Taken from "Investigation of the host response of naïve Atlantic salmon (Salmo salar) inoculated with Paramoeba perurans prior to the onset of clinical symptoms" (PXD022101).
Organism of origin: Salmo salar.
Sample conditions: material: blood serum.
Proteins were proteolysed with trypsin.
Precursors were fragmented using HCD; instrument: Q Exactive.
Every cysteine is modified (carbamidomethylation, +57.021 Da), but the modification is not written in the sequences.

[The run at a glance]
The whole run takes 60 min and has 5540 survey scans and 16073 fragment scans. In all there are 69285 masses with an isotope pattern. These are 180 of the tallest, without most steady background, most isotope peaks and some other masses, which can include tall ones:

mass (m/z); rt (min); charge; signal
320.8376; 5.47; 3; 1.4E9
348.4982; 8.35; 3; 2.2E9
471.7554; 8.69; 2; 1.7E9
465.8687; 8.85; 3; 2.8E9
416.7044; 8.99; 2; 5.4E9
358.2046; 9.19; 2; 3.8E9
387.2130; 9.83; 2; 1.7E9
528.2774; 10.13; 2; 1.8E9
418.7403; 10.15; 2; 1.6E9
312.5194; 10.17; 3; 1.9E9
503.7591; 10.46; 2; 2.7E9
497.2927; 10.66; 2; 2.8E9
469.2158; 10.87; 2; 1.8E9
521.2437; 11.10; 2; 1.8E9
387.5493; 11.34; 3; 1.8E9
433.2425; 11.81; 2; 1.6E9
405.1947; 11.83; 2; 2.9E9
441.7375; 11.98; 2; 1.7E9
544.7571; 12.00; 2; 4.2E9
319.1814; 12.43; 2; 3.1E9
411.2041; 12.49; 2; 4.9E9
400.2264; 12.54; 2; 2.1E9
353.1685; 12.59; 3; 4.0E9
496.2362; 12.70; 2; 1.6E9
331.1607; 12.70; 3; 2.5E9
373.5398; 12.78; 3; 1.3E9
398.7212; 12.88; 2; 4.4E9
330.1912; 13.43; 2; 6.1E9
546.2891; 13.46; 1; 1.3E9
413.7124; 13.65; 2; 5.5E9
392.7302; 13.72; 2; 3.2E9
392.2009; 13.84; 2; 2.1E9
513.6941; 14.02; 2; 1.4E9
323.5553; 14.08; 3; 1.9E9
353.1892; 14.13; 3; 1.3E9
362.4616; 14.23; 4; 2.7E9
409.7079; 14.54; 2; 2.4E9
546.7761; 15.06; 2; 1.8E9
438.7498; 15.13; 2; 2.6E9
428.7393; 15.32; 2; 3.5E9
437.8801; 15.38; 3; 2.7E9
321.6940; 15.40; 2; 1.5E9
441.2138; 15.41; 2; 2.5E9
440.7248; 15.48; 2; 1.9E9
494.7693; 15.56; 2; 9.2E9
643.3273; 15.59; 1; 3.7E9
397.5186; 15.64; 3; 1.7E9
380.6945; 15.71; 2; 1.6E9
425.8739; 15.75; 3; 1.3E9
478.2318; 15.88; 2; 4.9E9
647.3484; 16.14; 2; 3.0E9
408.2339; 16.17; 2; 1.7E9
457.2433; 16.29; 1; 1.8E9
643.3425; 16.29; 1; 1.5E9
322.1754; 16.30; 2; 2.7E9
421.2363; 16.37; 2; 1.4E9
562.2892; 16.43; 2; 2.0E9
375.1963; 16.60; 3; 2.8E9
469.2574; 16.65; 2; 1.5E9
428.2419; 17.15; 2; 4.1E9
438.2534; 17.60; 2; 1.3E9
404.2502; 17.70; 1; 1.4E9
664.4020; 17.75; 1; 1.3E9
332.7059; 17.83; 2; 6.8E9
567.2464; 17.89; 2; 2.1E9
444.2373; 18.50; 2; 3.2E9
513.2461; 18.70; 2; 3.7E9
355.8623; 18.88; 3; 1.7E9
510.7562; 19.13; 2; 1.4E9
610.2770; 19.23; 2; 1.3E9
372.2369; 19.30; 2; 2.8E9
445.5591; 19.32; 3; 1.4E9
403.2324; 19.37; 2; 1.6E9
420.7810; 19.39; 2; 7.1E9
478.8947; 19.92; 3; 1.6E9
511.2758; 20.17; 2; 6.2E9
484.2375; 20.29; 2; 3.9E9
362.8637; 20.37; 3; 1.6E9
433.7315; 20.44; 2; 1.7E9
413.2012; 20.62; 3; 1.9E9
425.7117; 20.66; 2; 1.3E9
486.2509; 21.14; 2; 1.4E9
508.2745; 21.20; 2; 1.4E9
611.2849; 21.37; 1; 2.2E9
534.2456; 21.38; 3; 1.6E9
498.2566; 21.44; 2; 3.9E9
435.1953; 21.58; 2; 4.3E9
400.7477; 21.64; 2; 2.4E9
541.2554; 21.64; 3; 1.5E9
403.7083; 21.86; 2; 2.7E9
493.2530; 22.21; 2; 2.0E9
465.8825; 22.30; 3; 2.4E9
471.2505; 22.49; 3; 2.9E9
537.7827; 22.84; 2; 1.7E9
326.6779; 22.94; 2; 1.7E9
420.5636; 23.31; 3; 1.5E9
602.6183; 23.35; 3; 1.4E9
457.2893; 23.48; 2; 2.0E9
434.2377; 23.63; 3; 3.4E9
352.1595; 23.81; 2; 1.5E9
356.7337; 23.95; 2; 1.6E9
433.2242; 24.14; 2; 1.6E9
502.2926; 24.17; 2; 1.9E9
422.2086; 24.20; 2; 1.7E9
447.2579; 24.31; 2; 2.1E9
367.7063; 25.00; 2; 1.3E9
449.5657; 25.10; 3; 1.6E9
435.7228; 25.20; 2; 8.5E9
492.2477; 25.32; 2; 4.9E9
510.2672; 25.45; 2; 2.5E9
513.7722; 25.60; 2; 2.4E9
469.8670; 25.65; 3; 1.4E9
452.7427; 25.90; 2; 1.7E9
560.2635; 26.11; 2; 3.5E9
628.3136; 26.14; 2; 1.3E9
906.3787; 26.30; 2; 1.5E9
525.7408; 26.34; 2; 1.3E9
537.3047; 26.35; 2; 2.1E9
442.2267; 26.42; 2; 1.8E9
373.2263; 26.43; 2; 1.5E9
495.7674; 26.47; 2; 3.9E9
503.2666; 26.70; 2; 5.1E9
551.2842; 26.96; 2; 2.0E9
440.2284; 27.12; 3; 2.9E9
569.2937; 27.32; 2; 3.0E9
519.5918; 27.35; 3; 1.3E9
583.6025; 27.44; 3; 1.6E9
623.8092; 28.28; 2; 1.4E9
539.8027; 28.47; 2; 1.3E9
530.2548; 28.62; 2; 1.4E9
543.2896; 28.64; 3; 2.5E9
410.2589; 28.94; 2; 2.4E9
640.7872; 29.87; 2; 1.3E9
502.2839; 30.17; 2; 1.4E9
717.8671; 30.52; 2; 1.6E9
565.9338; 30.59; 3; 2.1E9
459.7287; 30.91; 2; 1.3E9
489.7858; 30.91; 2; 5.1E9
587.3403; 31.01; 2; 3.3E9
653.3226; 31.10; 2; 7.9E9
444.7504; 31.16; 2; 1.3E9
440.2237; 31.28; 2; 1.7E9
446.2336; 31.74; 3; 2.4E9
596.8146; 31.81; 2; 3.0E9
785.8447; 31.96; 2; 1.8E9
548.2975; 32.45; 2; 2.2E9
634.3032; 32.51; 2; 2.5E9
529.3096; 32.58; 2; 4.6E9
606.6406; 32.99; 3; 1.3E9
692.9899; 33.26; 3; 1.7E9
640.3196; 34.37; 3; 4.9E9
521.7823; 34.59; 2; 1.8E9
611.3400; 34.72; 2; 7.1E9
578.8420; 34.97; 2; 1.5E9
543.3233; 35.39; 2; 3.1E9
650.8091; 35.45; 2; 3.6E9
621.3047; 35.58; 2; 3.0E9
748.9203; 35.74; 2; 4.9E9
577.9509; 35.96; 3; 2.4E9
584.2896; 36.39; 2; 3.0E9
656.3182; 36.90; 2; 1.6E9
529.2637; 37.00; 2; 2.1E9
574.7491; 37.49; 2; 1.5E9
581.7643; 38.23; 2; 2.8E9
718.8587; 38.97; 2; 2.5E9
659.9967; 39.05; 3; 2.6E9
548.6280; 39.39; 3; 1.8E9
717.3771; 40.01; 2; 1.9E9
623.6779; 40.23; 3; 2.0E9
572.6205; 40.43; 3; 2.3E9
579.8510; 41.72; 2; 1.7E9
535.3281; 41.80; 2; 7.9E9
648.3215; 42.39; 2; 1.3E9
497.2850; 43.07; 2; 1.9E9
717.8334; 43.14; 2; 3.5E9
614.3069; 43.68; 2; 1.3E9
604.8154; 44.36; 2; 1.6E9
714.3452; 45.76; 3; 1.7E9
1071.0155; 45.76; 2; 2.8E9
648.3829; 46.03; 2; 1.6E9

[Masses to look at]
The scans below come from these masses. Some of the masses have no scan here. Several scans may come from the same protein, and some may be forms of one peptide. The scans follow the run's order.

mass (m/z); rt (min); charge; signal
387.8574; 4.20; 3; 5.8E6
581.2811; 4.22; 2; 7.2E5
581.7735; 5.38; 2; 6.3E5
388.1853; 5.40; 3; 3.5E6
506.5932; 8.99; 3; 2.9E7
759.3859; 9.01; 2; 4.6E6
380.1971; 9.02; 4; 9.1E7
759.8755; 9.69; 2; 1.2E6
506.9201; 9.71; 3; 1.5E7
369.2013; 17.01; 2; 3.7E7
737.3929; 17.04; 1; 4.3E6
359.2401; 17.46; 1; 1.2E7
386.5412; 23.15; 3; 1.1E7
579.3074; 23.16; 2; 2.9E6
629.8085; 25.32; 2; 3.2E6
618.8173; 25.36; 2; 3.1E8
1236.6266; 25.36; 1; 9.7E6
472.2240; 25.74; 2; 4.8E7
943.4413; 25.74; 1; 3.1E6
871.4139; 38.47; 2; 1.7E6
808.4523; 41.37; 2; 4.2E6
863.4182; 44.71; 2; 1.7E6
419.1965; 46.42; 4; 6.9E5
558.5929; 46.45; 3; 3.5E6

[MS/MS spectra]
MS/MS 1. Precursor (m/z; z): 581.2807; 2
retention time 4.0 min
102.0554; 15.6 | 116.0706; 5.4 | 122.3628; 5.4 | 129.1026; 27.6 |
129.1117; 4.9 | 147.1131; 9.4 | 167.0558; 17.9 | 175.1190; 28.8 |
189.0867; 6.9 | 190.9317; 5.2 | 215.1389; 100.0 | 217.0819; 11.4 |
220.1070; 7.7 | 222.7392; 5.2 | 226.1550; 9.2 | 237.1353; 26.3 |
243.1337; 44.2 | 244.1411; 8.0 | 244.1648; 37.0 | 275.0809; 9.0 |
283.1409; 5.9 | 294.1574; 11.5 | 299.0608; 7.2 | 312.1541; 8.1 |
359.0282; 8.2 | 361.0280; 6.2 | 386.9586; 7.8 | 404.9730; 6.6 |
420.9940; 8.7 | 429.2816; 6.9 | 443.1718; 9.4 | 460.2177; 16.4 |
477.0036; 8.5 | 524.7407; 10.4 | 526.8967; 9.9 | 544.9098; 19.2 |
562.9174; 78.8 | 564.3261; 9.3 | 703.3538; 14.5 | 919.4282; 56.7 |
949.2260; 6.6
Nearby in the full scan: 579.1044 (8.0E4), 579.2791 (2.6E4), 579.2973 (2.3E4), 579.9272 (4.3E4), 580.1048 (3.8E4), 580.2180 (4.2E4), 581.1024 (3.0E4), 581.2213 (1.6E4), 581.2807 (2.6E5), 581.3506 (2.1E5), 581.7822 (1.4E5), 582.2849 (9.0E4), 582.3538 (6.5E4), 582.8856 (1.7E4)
Interpretation: LESECNGKPK [very high]
Annotated peaks: 102.0554 = E immonium, 129.1026 = y1-H2O, 147.1131 = y1, 189.0867 = int. ES-CO, 215.1389 = a2, 217.0819 = int. ES, 226.1550 = y2-H2O, 243.1337 = b2, 244.1648 = y2, 275.0809 = int. CN, 312.1541 = b3-H2O, 429.2816 = y4, 460.2177 = y8²⁺, 524.7407 = y9²⁺, 703.3538 = y6, 919.4282 = y8

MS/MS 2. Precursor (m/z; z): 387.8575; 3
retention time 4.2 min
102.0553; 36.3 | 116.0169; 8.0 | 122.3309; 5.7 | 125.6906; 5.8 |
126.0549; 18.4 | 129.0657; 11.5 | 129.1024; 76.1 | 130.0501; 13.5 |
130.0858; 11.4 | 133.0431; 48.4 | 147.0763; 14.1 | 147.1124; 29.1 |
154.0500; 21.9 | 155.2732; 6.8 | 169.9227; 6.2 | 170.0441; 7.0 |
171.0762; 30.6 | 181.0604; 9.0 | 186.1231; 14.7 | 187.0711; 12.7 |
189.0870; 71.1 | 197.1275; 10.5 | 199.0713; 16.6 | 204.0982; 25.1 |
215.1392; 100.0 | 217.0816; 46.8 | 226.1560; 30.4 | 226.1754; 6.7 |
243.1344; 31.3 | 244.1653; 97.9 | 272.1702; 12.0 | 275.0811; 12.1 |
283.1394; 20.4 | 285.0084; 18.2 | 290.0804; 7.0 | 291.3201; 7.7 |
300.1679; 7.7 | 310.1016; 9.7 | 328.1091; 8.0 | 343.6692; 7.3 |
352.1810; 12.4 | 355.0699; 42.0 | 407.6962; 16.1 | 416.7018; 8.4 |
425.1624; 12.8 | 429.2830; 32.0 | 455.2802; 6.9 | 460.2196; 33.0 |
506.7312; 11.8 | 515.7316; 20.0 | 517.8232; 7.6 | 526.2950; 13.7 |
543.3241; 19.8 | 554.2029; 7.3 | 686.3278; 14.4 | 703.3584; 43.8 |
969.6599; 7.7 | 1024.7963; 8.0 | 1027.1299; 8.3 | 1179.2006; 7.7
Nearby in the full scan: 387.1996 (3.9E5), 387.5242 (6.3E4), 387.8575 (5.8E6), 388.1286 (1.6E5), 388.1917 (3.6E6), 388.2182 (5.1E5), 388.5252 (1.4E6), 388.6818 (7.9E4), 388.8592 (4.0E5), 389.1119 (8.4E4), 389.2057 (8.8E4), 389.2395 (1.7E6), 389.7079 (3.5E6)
Same neutral mass as scan 1, at another charge and at about the same time. Recurring here: that scan's b2, y1, y2, y4, y6 and y8²⁺.
Interpretation: LESECNGKPK [very high]
Annotated peaks: 102.0553 = E immonium, 129.1024 = y1-H2O, 130.0858 = y1-NH3, 133.0431 = C(cam) immonium, 147.1124 = y1, 215.1392 = a2, 226.1560 = y2-H2O, 243.1344 = b2, 244.1653 = y2, 272.1702 = y5²⁺, 300.1679 = int. NGK, 343.6692 = y6-NH3²⁺, 352.1810 = y6²⁺, 407.6962 = y7-H2O²⁺, 416.7018 = y7²⁺, 429.2830 = y4, 460.2196 = y8²⁺, 515.7316 = y9-H2O²⁺, 526.2950 = y5-NH3, 543.3241 = y5, 686.3278 = y6-NH3, 703.3584 = y6

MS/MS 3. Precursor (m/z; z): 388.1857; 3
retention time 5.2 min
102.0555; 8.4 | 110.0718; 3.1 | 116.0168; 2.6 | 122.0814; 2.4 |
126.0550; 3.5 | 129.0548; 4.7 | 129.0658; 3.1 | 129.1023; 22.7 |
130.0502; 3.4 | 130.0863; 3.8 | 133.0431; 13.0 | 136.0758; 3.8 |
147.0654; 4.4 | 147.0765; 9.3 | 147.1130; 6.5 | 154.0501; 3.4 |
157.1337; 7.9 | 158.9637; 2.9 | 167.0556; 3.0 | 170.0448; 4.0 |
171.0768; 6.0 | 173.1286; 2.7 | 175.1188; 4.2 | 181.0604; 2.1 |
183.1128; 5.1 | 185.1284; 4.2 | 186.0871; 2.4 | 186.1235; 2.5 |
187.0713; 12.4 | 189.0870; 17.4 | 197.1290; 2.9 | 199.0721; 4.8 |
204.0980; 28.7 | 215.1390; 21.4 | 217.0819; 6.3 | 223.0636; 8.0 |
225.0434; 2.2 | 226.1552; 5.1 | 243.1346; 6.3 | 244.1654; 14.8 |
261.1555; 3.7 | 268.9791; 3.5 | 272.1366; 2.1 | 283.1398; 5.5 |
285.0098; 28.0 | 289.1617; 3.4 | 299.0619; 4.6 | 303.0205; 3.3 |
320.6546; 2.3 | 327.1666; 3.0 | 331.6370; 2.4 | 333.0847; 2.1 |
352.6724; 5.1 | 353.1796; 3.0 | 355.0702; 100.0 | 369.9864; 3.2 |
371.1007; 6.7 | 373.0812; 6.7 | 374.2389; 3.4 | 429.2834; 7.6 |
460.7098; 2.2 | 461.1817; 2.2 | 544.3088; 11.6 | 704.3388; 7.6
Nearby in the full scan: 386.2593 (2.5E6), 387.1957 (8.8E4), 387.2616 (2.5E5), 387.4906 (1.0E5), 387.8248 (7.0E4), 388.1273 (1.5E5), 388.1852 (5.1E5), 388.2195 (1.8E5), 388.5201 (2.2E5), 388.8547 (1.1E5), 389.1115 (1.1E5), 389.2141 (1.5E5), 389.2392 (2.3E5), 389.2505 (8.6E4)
Relative to scan 2, this peptide measures about 0.98 Da heavier. Shared peaks include that scan's b2, y1, y2 and y4. Moved by the same mass, divided by the ion's charge: scan 2's y5 to 544.3088, y6 to 704.3388, y6²⁺ to 352.6724, y8²⁺ to 460.7098.
Interpretation: LESECN[+0.9840]GKPK [very high]
Annotated peaks: 102.0555 = E immonium, 129.1023 = y1-H2O, 130.0863 = y1-NH3, 133.0431 = C(cam) immonium, 147.1130 = y1, 215.1390 = a2, 226.1552 = y2-H2O, 243.1346 = b2, 244.1654 = y2, 352.6724 = y6²⁺, 429.2834 = y4, 460.7098 = y8²⁺, 544.3088 = y5, 704.3388 = y6

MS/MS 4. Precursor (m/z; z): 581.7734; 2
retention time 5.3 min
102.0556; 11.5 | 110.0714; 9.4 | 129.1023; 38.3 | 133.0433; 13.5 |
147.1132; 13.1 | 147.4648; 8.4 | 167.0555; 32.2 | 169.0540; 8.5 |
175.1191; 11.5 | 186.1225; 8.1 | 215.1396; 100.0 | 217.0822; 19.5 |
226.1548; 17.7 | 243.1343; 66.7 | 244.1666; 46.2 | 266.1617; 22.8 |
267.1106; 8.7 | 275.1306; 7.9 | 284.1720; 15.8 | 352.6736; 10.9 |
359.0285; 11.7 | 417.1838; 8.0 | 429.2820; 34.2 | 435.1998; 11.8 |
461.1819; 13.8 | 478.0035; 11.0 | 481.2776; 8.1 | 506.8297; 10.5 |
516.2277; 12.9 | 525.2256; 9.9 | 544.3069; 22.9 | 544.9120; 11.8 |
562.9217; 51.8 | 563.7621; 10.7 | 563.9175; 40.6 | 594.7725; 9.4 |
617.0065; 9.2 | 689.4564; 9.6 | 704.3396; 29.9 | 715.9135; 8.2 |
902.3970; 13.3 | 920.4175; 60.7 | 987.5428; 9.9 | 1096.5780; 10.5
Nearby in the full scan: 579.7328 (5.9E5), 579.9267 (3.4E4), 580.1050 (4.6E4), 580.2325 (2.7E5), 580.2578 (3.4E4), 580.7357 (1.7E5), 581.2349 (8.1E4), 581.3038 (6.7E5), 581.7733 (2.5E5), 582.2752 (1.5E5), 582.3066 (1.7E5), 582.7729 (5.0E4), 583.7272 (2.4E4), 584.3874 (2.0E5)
Same neutral mass as scan 3, in a different charge state and at about the same time. Shared peaks include scan 3's b2, y1, y2, y4, y5, y6 and y6²⁺.
Interpretation: LESECN[+0.9840]GKPK [very high]
Annotated peaks: 102.0556 = E immonium, 129.1023 = y1-H2O, 133.0433 = C(cam) immonium, 147.1132 = y1, 186.1225 = int. GK, 215.1396 = a2, 217.0822 = int. ES, 226.1548 = y2-H2O, 243.1343 = b2, 244.1666 = y2, 352.6736 = y6²⁺, 429.2820 = y4, 461.1819 = int. CN[+0.9840]GK, 516.2277 = y9-H2O²⁺, 525.2256 = y9²⁺, 544.3069 = y5, 704.3396 = y6, 902.3970 = y8-H2O, 920.4175 = y8

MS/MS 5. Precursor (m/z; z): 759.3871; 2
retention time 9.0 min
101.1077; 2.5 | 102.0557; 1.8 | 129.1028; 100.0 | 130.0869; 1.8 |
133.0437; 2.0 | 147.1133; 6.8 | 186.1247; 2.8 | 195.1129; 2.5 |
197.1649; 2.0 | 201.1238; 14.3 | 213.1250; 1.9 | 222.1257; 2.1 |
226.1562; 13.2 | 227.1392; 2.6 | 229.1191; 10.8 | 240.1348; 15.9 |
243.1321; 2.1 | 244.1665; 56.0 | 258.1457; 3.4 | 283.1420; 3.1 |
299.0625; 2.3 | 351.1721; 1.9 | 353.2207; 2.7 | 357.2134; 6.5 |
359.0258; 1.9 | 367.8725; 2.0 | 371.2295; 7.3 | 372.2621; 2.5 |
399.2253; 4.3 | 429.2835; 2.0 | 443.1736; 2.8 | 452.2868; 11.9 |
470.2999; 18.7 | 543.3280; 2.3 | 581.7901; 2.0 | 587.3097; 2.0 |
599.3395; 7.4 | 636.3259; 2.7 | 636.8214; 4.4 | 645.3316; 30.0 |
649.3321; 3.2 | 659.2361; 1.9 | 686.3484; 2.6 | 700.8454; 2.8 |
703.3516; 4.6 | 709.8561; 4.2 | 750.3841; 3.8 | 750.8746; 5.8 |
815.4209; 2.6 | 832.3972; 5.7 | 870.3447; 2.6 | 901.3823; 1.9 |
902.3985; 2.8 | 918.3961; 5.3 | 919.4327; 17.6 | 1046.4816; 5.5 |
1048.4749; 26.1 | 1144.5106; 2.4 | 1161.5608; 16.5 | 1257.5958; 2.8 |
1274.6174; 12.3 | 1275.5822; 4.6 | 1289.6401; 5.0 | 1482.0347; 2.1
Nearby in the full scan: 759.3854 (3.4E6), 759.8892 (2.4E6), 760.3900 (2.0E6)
Against scan 2, the neutral mass is about 356.21 Da heavier. The peaks in common include that scan's y1, y2, y4, y5 and y6. Moved by the same mass: scan 2's b2 to 599.3395 (b5 here).
Interpretation: VEKLESECNGKPK [very high]
Annotated peaks: 101.1077 = K immonium, 102.0557 = E immonium, 129.1028 = y1-H2O, 130.0869 = y1-NH3, 133.0437 = C(cam) immonium, 147.1133 = y1, 186.1247 = int. GK, 201.1238 = a2, 226.1562 = y2-H2O, 227.1392 = y2-NH3, 229.1191 = b2, 240.1348 = int. EK-H2O, 244.1665 = y2, 258.1457 = int. EK, 353.2207 = int. EKL-H2O, 357.2134 = b3, 371.2295 = int. EKL, 372.2621 = y3, 429.2835 = y4, 452.2868 = b4-H2O, 470.2999 = b4, 543.3280 = y5, 599.3395 = b5, 636.3259 = y11-H2O²⁺, 636.8214 = y11-NH3²⁺, 645.3316 = y11²⁺, 700.8454 = y12-H2O²⁺, 703.3516 = y6, 709.8561 = y12²⁺, 750.3841 = precursor-H2O²⁺, 750.8746 = precursor-NH3²⁺, 815.4209 = b7, 832.3972 = y7, 902.3985 = y8-NH3, 919.4327 = y8, 1048.4749 = y9, 1161.5608 = y10, 1257.5958 = b11-NH3, 1274.6174 = b11, 1289.6401 = y11

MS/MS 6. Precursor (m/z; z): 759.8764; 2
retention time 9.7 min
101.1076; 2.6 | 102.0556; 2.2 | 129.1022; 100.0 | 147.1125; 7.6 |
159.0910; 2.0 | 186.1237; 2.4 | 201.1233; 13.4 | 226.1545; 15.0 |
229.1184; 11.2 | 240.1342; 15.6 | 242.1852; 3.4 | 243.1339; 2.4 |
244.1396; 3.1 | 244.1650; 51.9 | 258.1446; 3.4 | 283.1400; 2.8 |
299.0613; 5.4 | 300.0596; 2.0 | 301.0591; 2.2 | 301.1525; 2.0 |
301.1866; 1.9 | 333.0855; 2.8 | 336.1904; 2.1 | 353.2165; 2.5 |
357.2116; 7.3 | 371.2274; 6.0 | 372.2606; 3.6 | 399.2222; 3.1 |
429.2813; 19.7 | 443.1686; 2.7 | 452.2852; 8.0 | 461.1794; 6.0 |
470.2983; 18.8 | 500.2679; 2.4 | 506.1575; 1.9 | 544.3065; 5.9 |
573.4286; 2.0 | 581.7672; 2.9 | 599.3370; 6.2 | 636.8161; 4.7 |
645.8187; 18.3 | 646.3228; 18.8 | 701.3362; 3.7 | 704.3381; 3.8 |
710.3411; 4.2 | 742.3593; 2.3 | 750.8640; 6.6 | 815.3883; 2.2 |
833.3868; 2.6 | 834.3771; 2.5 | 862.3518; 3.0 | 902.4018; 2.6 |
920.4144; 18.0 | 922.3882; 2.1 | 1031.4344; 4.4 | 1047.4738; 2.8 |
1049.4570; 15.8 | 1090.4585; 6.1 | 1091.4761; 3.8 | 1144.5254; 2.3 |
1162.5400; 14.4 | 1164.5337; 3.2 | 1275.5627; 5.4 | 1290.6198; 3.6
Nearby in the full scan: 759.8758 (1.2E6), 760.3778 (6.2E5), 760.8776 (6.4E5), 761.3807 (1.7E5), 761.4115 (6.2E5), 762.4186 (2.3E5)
Against scan 5, the neutral mass is about 0.98 Da heavier. Recurring here: that scan's b2, b3, b4, b5, y1, y2, y3 and y4. Shifted by that mass: that scan's y5 to 544.3065, y6 to 704.3381, y7 to 833.3868, y8 to 920.4144, y9 to 1049.4570.
Interpretation: VEKLESECN[+0.9840]GKPK [very high]
Annotated peaks: 101.1076 = K immonium, 102.0556 = E immonium, 129.1022 = y1-H2O, 147.1125 = y1, 186.1237 = int. GK, 201.1233 = a2, 226.1545 = y2-H2O, 229.1184 = b2, 240.1342 = int. EK-H2O, 242.1852 = int. KL, 243.1339 = int. LE, 244.1650 = y2, 258.1446 = int. EK, 301.1525 = int. N[+0.9840]GK, 333.0855 = int. CN[+0.9840]G, 353.2165 = int. EKL-H2O, 357.2116 = b3, 371.2274 = int. EKL, 372.2606 = y3, 429.2813 = y4, 452.2852 = b4-H2O, 461.1794 = int. CN[+0.9840]GK, 470.2983 = b4, 500.2679 = int. EKLE, 506.1575 = int. ESEC, 544.3065 = y5, 581.7672 = y10²⁺, 599.3370 = b5, 636.8161 = y11-H2O²⁺, 645.8187 = y11²⁺, 646.3228 = y11²⁺ M+1, 701.3362 = y12-H2O²⁺, 704.3381 = y6, 710.3411 = y12²⁺, 750.8640 = precursor-H2O²⁺, 833.3868 = y7, 902.4018 = y8-H2O, 920.4144 = y8, 1031.4344 = y9-H2O, 1049.4570 = y9, 1090.4585 = b9, 1144.5254 = y10-H2O, 1162.5400 = y10, 1290.6198 = y11

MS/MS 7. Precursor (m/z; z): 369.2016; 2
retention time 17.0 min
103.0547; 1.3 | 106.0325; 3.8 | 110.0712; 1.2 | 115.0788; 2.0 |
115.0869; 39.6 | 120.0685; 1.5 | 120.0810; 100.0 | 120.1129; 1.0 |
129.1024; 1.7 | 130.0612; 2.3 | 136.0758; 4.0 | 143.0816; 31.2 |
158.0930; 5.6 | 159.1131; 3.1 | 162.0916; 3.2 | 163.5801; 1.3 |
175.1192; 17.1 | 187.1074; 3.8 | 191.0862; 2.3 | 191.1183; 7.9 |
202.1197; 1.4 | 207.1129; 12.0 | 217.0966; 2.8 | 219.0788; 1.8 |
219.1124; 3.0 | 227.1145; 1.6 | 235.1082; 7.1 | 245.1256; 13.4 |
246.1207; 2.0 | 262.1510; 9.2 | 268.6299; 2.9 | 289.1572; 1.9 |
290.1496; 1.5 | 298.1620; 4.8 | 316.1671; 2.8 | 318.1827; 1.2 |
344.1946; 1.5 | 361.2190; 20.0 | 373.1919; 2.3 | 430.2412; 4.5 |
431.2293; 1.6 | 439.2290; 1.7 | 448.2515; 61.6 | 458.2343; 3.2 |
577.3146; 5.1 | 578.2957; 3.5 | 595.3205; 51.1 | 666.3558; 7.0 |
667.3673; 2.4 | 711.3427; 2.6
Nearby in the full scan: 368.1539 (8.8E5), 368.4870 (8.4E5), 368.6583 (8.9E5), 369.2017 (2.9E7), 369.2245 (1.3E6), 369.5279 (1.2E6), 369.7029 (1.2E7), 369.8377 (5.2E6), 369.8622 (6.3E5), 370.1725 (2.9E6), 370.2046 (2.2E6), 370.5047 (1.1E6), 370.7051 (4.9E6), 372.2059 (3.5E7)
Interpretation: AAFSVSR [very high]
Annotated peaks: 115.0869 = a2, 120.0810 = F immonium, 143.0816 = b2, 158.0930 = y1-NH3, 159.1131 = int. SV-CO, 175.1192 = y1, 187.1074 = int. SV, 191.1183 = int. AF-CO, 207.1129 = int. FS-CO, 217.0966 = int. FS-H2O, 219.1124 = int. AF, 235.1082 = int. FS, 245.1256 = y2-NH3, 262.1510 = y2, 289.1572 = y5-H2O²⁺, 290.1496 = b3, 298.1620 = y5²⁺, 344.1946 = y3-NH3, 361.2190 = y3, 430.2412 = y4-H2O, 431.2293 = y4-NH3, 448.2515 = y4, 577.3146 = y5-H2O, 578.2957 = y5-NH3, 595.3205 = y5, 666.3558 = y6

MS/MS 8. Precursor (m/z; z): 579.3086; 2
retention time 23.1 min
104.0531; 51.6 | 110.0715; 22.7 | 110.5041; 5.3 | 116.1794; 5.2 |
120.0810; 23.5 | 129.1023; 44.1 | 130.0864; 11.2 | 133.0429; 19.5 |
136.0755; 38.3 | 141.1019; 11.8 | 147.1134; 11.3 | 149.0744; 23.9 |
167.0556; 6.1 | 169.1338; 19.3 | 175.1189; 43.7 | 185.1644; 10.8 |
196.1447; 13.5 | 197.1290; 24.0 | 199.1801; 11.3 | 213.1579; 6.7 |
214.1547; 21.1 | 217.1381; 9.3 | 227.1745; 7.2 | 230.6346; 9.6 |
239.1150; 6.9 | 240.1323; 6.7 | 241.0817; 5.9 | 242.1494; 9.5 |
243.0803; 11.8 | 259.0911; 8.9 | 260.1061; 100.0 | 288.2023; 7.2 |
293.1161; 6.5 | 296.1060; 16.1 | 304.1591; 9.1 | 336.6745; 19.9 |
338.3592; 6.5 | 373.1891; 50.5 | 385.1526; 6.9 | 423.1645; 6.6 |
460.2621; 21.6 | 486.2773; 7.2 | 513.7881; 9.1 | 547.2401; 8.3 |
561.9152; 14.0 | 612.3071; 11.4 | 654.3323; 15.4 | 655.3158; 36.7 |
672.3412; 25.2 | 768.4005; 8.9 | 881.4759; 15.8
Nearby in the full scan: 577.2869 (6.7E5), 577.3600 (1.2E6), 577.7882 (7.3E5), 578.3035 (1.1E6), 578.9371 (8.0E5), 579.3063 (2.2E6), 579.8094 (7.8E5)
Interpretation: MQLIPDRER [very high]
Annotated peaks: 104.0531 = M immonium, 175.1189 = y1, 199.1801 = int. LI-CO, 214.1547 = int. QL-CO, 227.1745 = int. LI, 242.1494 = int. QL, 243.0803 = b2-NH3, 260.1061 = b2, 304.1591 = y2, 336.6745 = y5²⁺, 373.1891 = b3, 460.2621 = y3, 486.2773 = b4, 513.7881 = y8²⁺, 654.3323 = y5-H2O, 655.3158 = y5-NH3, 672.3412 = y5, 768.4005 = y6-NH3, 881.4759 = y7-NH3

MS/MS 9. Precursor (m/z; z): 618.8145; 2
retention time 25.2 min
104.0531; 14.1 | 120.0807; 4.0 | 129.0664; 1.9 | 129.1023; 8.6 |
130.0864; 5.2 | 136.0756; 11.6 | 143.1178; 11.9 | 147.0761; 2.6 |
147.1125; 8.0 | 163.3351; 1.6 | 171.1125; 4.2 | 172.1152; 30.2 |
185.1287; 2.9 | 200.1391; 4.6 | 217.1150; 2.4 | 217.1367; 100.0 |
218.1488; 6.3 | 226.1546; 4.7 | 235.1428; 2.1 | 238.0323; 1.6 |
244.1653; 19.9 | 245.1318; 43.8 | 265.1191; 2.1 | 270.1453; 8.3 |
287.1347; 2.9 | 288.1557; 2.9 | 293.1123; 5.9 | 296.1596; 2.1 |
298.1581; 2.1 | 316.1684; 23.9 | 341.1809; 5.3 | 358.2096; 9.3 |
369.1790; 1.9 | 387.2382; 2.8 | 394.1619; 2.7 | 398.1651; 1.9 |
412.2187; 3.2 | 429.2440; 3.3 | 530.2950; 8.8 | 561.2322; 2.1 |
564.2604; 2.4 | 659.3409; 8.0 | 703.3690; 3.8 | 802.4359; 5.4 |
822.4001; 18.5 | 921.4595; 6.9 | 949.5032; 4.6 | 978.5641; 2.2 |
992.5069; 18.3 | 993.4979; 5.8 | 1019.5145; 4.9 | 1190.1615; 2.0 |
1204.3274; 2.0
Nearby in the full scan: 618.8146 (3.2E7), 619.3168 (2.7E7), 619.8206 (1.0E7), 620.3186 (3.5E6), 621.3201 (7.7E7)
Interpretation: MIAVYETANPK [high]
Annotated peaks: 104.0531 = M immonium, 129.1023 = y1-H2O, 130.0864 = y1-NH3, 136.0756 = Y immonium, 143.1178 = int. AV-CO, 147.1125 = y1, 171.1125 = int. AV, 185.1287 = int. IA, 217.1367 = a2, 226.1546 = y2-H2O, 244.1653 = y2, 245.1318 = b2, 265.1191 = int. YE-CO, 287.1347 = int. TAN, 293.1123 = int. YE, 298.1581 = b3-H2O, 316.1684 = b3, 341.1809 = y3-NH3, 358.2096 = y3, 394.1619 = int. YET, 412.2187 = y4-NH3, 429.2440 = y4, 530.2950 = y5, 659.3409 = y6, 822.4001 = y7, 921.4595 = y8, 992.5069 = y9
Probably mixed in: SSLFVDRVDAK [z=2] - 218.1488 = y2, 288.1557 = b3, 703.3690 = y6, 802.4359 = y7, 1019.5145 = b9

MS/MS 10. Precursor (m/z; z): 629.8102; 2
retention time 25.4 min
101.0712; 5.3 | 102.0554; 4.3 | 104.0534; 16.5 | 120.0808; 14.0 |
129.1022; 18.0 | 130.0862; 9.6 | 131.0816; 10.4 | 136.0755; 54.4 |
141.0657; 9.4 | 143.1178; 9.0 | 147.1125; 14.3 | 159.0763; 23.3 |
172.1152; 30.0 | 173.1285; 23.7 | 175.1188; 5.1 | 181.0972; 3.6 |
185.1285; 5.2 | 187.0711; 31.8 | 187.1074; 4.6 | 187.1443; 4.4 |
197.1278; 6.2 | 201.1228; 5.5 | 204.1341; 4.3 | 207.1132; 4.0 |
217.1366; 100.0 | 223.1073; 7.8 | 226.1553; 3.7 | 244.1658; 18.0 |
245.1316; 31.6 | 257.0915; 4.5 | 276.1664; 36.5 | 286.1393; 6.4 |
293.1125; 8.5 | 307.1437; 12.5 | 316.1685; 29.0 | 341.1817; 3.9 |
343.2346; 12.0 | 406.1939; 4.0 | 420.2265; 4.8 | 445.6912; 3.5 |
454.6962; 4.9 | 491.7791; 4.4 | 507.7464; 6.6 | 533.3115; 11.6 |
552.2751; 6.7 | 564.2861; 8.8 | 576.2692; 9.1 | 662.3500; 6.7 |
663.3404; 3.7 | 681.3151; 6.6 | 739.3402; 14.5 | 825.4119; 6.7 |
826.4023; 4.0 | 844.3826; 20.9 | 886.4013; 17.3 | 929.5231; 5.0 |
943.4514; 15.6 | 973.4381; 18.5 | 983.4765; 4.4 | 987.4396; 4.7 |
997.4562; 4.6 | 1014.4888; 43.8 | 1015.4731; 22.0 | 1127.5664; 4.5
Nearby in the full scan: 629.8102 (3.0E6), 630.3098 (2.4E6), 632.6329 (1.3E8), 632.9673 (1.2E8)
Compared with scan 9, this peptide measures about 21.99 Da heavier. Shared peaks include that scan's b2, b3, y1 and y2. Shifted by that mass: scan 9's y7 to 844.3826, y8 to 943.4514, y9 to 1014.4888.
Interpretation: MIAVYETANPK with a sodium ion in place of a proton (+21.982 Da) (unlocalised) [high]
Annotated peaks: 104.0534 = M immonium, 129.1022 = y1-H2O, 130.0862 = y1-NH3, 136.0755 = Y immonium, 147.1125 = y1, 185.1285 = int. IA, 217.1366 = a2, 226.1553 = y2-H2O, 244.1658 = y2, 245.1316 = b2, 316.1685 = b3, 341.1817 = y3-NH3, 507.7464 = y9²⁺, 564.2861 = y10²⁺, 681.3151 = y6, 844.3826 = y7, 943.4514 = y8, 997.4562 = b9-H2O, 1014.4888 = y9, 1127.5664 = y10

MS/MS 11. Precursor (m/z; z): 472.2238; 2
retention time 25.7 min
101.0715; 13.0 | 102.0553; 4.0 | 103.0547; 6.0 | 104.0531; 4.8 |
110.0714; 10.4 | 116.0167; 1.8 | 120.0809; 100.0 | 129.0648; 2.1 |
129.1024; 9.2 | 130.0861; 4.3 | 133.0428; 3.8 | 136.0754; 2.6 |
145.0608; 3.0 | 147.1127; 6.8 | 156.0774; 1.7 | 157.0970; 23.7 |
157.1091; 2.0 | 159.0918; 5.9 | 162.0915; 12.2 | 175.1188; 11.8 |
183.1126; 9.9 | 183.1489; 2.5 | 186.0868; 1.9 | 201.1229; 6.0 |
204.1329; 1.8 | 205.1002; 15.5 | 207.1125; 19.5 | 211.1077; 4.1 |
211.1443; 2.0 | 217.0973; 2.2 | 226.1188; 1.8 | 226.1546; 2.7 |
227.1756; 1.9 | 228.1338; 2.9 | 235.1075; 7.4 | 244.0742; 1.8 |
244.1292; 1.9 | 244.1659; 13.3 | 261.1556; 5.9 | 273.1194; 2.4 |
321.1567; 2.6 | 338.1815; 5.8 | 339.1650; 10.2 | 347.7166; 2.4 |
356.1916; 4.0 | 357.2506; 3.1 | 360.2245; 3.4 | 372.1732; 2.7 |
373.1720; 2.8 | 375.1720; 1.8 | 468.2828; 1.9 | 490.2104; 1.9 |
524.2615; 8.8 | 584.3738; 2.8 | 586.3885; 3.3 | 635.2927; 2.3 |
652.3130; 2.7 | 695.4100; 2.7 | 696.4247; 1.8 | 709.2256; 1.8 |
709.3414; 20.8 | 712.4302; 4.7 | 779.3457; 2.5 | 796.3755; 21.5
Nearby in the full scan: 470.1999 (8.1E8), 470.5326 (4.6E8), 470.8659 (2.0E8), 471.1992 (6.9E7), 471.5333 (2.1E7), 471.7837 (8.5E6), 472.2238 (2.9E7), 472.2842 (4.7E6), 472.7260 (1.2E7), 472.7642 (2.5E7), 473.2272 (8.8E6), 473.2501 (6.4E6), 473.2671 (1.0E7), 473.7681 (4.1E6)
Interpretation: FSGQWYR [very high]
Annotated peaks: 101.0715 = Q immonium, 120.0809 = F immonium, 136.0754 = Y immonium, 145.0608 = int. SG, 157.1091 = y1-H2O, 159.0918 = W immonium, 175.1188 = y1, 186.0868 = int. GQ, 207.1125 = a2, 217.0973 = b2-H2O, 235.1075 = b2, 273.1194 = int. SGQ, 321.1567 = y2-NH3, 338.1815 = y2, 524.2615 = y3, 635.2927 = y4-NH3, 709.3414 = y5, 779.3457 = y6-NH3, 796.3755 = y6

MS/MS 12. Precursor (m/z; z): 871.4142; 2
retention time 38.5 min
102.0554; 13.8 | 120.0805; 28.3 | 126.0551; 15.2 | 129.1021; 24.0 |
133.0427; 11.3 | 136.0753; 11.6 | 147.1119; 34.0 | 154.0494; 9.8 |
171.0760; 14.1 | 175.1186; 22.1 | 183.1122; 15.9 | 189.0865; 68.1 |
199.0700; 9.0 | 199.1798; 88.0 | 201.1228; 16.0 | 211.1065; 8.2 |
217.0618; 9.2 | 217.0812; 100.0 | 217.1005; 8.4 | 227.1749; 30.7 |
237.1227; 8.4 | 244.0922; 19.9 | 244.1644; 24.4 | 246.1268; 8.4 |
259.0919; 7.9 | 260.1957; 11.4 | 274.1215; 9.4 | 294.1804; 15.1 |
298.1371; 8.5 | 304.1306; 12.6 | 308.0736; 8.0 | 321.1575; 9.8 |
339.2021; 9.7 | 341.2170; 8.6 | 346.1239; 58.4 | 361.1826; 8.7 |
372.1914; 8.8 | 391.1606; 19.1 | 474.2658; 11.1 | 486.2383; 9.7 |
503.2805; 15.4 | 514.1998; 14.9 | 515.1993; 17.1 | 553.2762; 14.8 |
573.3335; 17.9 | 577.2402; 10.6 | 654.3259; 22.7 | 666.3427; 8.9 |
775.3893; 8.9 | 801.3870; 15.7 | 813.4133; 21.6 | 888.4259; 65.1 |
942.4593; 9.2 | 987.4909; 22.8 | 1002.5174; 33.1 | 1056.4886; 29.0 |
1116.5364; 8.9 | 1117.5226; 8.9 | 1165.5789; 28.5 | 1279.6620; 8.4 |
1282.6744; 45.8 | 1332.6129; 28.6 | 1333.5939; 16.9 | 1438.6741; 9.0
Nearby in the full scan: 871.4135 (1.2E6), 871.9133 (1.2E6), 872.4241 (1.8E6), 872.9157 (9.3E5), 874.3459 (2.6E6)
Interpretation: VGM[+15.9949]CLYLNSDVLGER [very high]
Annotated peaks: 102.0554 = E immonium, 129.1021 = a2, 133.0427 = C(cam) immonium, 136.0753 = Y immonium, 175.1186 = y1, 304.1306 = b3, 361.1826 = y3, 474.2658 = y4, 573.3335 = y5, 577.2402 = b5, 775.3893 = y7, 1002.5174 = y9, 1165.5789 = y10, 1438.6741 = b13

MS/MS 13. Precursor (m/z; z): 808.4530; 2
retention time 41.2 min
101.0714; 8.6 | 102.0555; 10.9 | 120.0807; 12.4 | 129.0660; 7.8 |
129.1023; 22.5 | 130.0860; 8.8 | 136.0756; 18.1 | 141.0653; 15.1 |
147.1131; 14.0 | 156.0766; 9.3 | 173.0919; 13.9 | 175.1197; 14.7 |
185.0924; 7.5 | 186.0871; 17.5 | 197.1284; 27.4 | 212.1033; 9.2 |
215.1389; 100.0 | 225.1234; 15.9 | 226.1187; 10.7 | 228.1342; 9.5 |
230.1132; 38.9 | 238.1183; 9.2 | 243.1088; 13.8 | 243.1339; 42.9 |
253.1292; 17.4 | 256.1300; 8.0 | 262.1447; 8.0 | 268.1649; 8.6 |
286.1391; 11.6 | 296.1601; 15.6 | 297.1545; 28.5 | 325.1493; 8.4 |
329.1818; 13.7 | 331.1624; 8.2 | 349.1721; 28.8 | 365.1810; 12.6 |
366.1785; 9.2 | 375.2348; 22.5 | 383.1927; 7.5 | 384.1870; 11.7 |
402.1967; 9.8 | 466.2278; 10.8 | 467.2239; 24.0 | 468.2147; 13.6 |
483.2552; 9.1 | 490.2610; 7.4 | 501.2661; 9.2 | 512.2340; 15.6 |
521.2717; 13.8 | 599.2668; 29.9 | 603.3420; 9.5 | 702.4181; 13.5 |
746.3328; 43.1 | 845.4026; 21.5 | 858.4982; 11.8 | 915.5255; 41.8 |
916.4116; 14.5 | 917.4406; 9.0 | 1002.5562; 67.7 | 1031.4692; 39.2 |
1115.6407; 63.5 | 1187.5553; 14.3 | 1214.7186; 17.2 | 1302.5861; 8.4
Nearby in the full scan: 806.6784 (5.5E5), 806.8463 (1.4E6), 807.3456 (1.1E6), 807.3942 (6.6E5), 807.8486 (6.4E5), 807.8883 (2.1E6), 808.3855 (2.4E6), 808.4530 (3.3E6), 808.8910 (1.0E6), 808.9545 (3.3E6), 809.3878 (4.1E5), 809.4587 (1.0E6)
Interpretation: ATTQVLSGGVVLDLSR [very high]
Annotated peaks: 101.0714 = Q immonium, 173.0919 = b2, 175.1197 = y1, 256.1300 = b3-H2O, 329.1818 = int. TQV, 331.1624 = int. TTQ, 375.2348 = y3, 384.1870 = b4-H2O, 402.1967 = b4, 483.2552 = b5-H2O, 490.2610 = y4, 501.2661 = b5, 603.3420 = y5, 702.4181 = y6, 858.4982 = y8, 915.5255 = y9, 1002.5562 = y10, 1115.6407 = y11, 1214.7186 = y12
Probably mixed in: ELANGVDAVFSYSDK [z=2] - 147.1131 = y1, 243.1339 = b2, 349.1721 = y3, 512.2340 = y4, 599.2668 = y5, 746.3328 = y6, 845.4026 = y7, 1031.4692 = y9, 1187.5553 = y11

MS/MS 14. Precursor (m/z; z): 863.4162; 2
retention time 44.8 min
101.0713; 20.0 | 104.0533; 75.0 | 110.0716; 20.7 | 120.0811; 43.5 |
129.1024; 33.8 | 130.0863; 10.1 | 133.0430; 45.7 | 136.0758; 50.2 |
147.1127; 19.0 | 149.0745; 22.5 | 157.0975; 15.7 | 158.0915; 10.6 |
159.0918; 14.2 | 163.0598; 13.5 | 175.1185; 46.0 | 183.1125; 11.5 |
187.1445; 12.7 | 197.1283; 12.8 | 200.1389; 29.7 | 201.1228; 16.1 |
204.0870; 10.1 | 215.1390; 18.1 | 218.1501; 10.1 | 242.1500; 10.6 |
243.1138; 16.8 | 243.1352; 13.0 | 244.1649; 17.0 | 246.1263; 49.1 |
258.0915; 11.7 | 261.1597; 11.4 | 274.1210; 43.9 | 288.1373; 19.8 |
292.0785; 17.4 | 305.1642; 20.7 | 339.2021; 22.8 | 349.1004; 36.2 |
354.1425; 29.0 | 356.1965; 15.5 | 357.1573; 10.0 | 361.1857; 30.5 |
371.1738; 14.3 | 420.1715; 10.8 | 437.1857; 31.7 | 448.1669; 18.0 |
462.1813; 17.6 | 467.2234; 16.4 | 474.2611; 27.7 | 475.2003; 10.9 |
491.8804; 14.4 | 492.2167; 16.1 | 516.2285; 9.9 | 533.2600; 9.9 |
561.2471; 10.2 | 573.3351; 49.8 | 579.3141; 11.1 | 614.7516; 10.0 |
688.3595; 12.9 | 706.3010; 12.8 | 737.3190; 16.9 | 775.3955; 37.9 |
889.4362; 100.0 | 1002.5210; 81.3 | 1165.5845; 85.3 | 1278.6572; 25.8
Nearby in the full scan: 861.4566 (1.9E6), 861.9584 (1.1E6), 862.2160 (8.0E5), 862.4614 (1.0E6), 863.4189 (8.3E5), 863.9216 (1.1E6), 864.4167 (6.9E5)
Compared with scan 12, this peptide measures about 16.00 Da lighter. Recurring here: that scan's y1, y3, y4, y5, y7, y9 and y10. Moved by the same mass: that scan's b3 to 288.1373, b5 to 561.2471.
Interpretation: VGMCLYLNSDVLGER [very high]
Annotated peaks: 104.0533 = M immonium, 129.1024 = a2, 133.0430 = C(cam) immonium, 136.0758 = Y immonium, 157.0975 = b2, 158.0915 = y1-NH3, 175.1185 = y1, 246.1263 = int. CL-CO, 274.1210 = int. CL, 288.1373 = b3, 292.0785 = int. MC, 349.1004 = int. GMC, 361.1857 = y3, 420.1715 = a4, 437.1857 = int. CLY, 448.1669 = b4, 462.1813 = int. GMCL, 474.2611 = y4, 533.2600 = a5, 561.2471 = b5, 573.3351 = y5, 688.3595 = y6, 706.3010 = b6-H2O, 775.3955 = y7, 889.4362 = y8, 1002.5210 = y9, 1165.5845 = y10, 1278.6572 = y11

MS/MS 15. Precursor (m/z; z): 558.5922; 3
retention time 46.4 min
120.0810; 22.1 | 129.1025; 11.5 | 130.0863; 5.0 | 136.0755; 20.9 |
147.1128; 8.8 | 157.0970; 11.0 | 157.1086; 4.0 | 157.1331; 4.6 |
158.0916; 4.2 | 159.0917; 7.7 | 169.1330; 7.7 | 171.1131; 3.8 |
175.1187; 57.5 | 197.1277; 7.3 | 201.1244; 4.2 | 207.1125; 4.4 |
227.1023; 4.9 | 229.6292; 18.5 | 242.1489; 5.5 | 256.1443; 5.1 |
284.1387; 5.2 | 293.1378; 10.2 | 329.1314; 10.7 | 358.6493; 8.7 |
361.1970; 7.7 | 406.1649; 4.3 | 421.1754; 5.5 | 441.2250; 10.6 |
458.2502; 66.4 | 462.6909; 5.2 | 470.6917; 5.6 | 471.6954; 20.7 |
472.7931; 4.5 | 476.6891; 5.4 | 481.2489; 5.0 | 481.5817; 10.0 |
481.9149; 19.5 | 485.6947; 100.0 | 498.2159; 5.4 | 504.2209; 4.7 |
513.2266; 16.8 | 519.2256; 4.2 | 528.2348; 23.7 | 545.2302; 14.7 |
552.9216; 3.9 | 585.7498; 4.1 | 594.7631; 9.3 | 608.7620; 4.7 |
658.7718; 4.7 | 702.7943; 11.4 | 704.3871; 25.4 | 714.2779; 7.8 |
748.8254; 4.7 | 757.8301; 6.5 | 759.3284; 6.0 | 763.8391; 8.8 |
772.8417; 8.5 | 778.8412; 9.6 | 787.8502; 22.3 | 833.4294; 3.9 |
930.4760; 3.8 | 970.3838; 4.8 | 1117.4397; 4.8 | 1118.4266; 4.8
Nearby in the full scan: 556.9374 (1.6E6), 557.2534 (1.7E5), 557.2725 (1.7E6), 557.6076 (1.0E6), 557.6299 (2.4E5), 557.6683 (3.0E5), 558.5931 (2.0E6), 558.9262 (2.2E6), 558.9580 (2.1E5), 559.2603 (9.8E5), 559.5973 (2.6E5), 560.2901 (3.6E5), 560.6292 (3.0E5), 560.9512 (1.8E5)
Interpretation: VGLAYDSPEFVPWR plus a calcium ion in place of two protons (+37.947 Da), site not determined [high]
Annotated peaks: 120.0810 = F immonium, 129.1025 = a2, 136.0755 = Y immonium, 157.0970 = b2, 157.1086 = y1-H2O, 158.0916 = y1-NH3, 159.0917 = W immonium, 169.1330 = int. VP-CO, 171.1131 = int. GL, 175.1187 = y1, 197.1277 = int. VP, 227.1023 = int. PE, 229.6292 = y3²⁺, 242.1489 = int. GLA, 256.1443 = int. PW-CO, 284.1387 = int. PW, 361.1970 = y2, 441.2250 = y3-NH3, 458.2502 = y3, 552.9216 = precursor-NH3³⁺, 585.7498 = y9²⁺, 658.7718 = y10-NH3²⁺, 702.7943 = y11²⁺, 704.3871 = y5, 778.8412 = y13-H2O²⁺, 787.8502 = y13²⁺, 833.4294 = y6, 930.4760 = y7, 970.3838 = b9, 1117.4397 = b10

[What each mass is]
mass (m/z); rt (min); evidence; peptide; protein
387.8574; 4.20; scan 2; LESECNGKPK; Cerebellin-2 (A0ABM3CYA5)
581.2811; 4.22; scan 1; LESECNGKPK; Cerebellin-2 (A0ABM3CYA5)
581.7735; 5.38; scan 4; LESECN[+0.9840]GKPK; Cerebellin-2 (A0ABM3CYA5)
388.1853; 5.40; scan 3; LESECN[+0.9840]GKPK; Cerebellin-2 (A0ABM3CYA5)
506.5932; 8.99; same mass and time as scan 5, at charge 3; VEKLESECNGKPK; Cerebellin-2 (A0ABM3CYA5)
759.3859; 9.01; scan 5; VEKLESECNGKPK; Cerebellin-2 (A0ABM3CYA5)
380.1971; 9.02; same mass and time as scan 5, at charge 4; VEKLESECNGKPK; Cerebellin-2 (A0ABM3CYA5)
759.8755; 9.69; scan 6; VEKLESECN[+0.9840]GKPK; Cerebellin-2 (A0ABM3CYA5)
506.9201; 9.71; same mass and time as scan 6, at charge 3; VEKLESECN[+0.9840]GKPK; Cerebellin-2 (A0ABM3CYA5)
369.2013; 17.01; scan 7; AAFSVSR; C1QC
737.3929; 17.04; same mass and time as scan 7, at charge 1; AAFSVSR; C1QC
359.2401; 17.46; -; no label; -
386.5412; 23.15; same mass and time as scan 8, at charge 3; MQLIPDRER; Coagulation factor XIII B chain isoform X1 (A0ABM3CBD8)
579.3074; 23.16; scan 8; MQLIPDRER; Coagulation factor XIII B chain isoform X1 (A0ABM3CBD8)
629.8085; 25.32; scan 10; MIAVYETANPK + a sodium ion in place of a proton (+21.982 Da) (site open); Cerebellin-2 (A0ABM3CYA5)
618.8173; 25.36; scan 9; MIAVYETANPK; Cerebellin-2 (A0ABM3CYA5)
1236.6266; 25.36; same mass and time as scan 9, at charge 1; MIAVYETANPK; Cerebellin-2 (A0ABM3CYA5)
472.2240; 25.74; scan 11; FSGQWYR; lcn15
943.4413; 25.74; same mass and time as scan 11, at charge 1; FSGQWYR; lcn15
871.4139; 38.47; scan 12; VGM[+15.9949]CLYLNSDVLGER; C1QC
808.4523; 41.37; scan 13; ATTQVLSGGVVLDLSR; C1QC
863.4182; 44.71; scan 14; VGMCLYLNSDVLGER; C1QC
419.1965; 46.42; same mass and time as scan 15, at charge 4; VGLAYDSPEFVPWR plus a calcium ion in place of two protons (+37.947 Da), site not determined; lcn15
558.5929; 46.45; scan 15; VGLAYDSPEFVPWR with a calcium ion in place of two protons (+37.947 Da) (unlocalised); lcn15

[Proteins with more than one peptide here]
- Scans 1, 2, 3, 4, 5, 6, 9 and 10: 3 peptides of Cerebellin-2 (LOC123727253, A0ABM3CYA5). These scans cover residues 78-90 and 168-178 of its 229 residues.
- Scans 7, 12, 13 and 14: 3 peptides of Complement C1q subcomponent subunit C (C1QC, B5X3K9). These scans cover residues 114-120, 169-183 and 194-209 of its 247 residues.
- Scans 11 and 15: 2 peptides of Lipocalin-15 (lcn15, A0A1S3PHD4). These scans cover residues 32-52 of its 182 residues.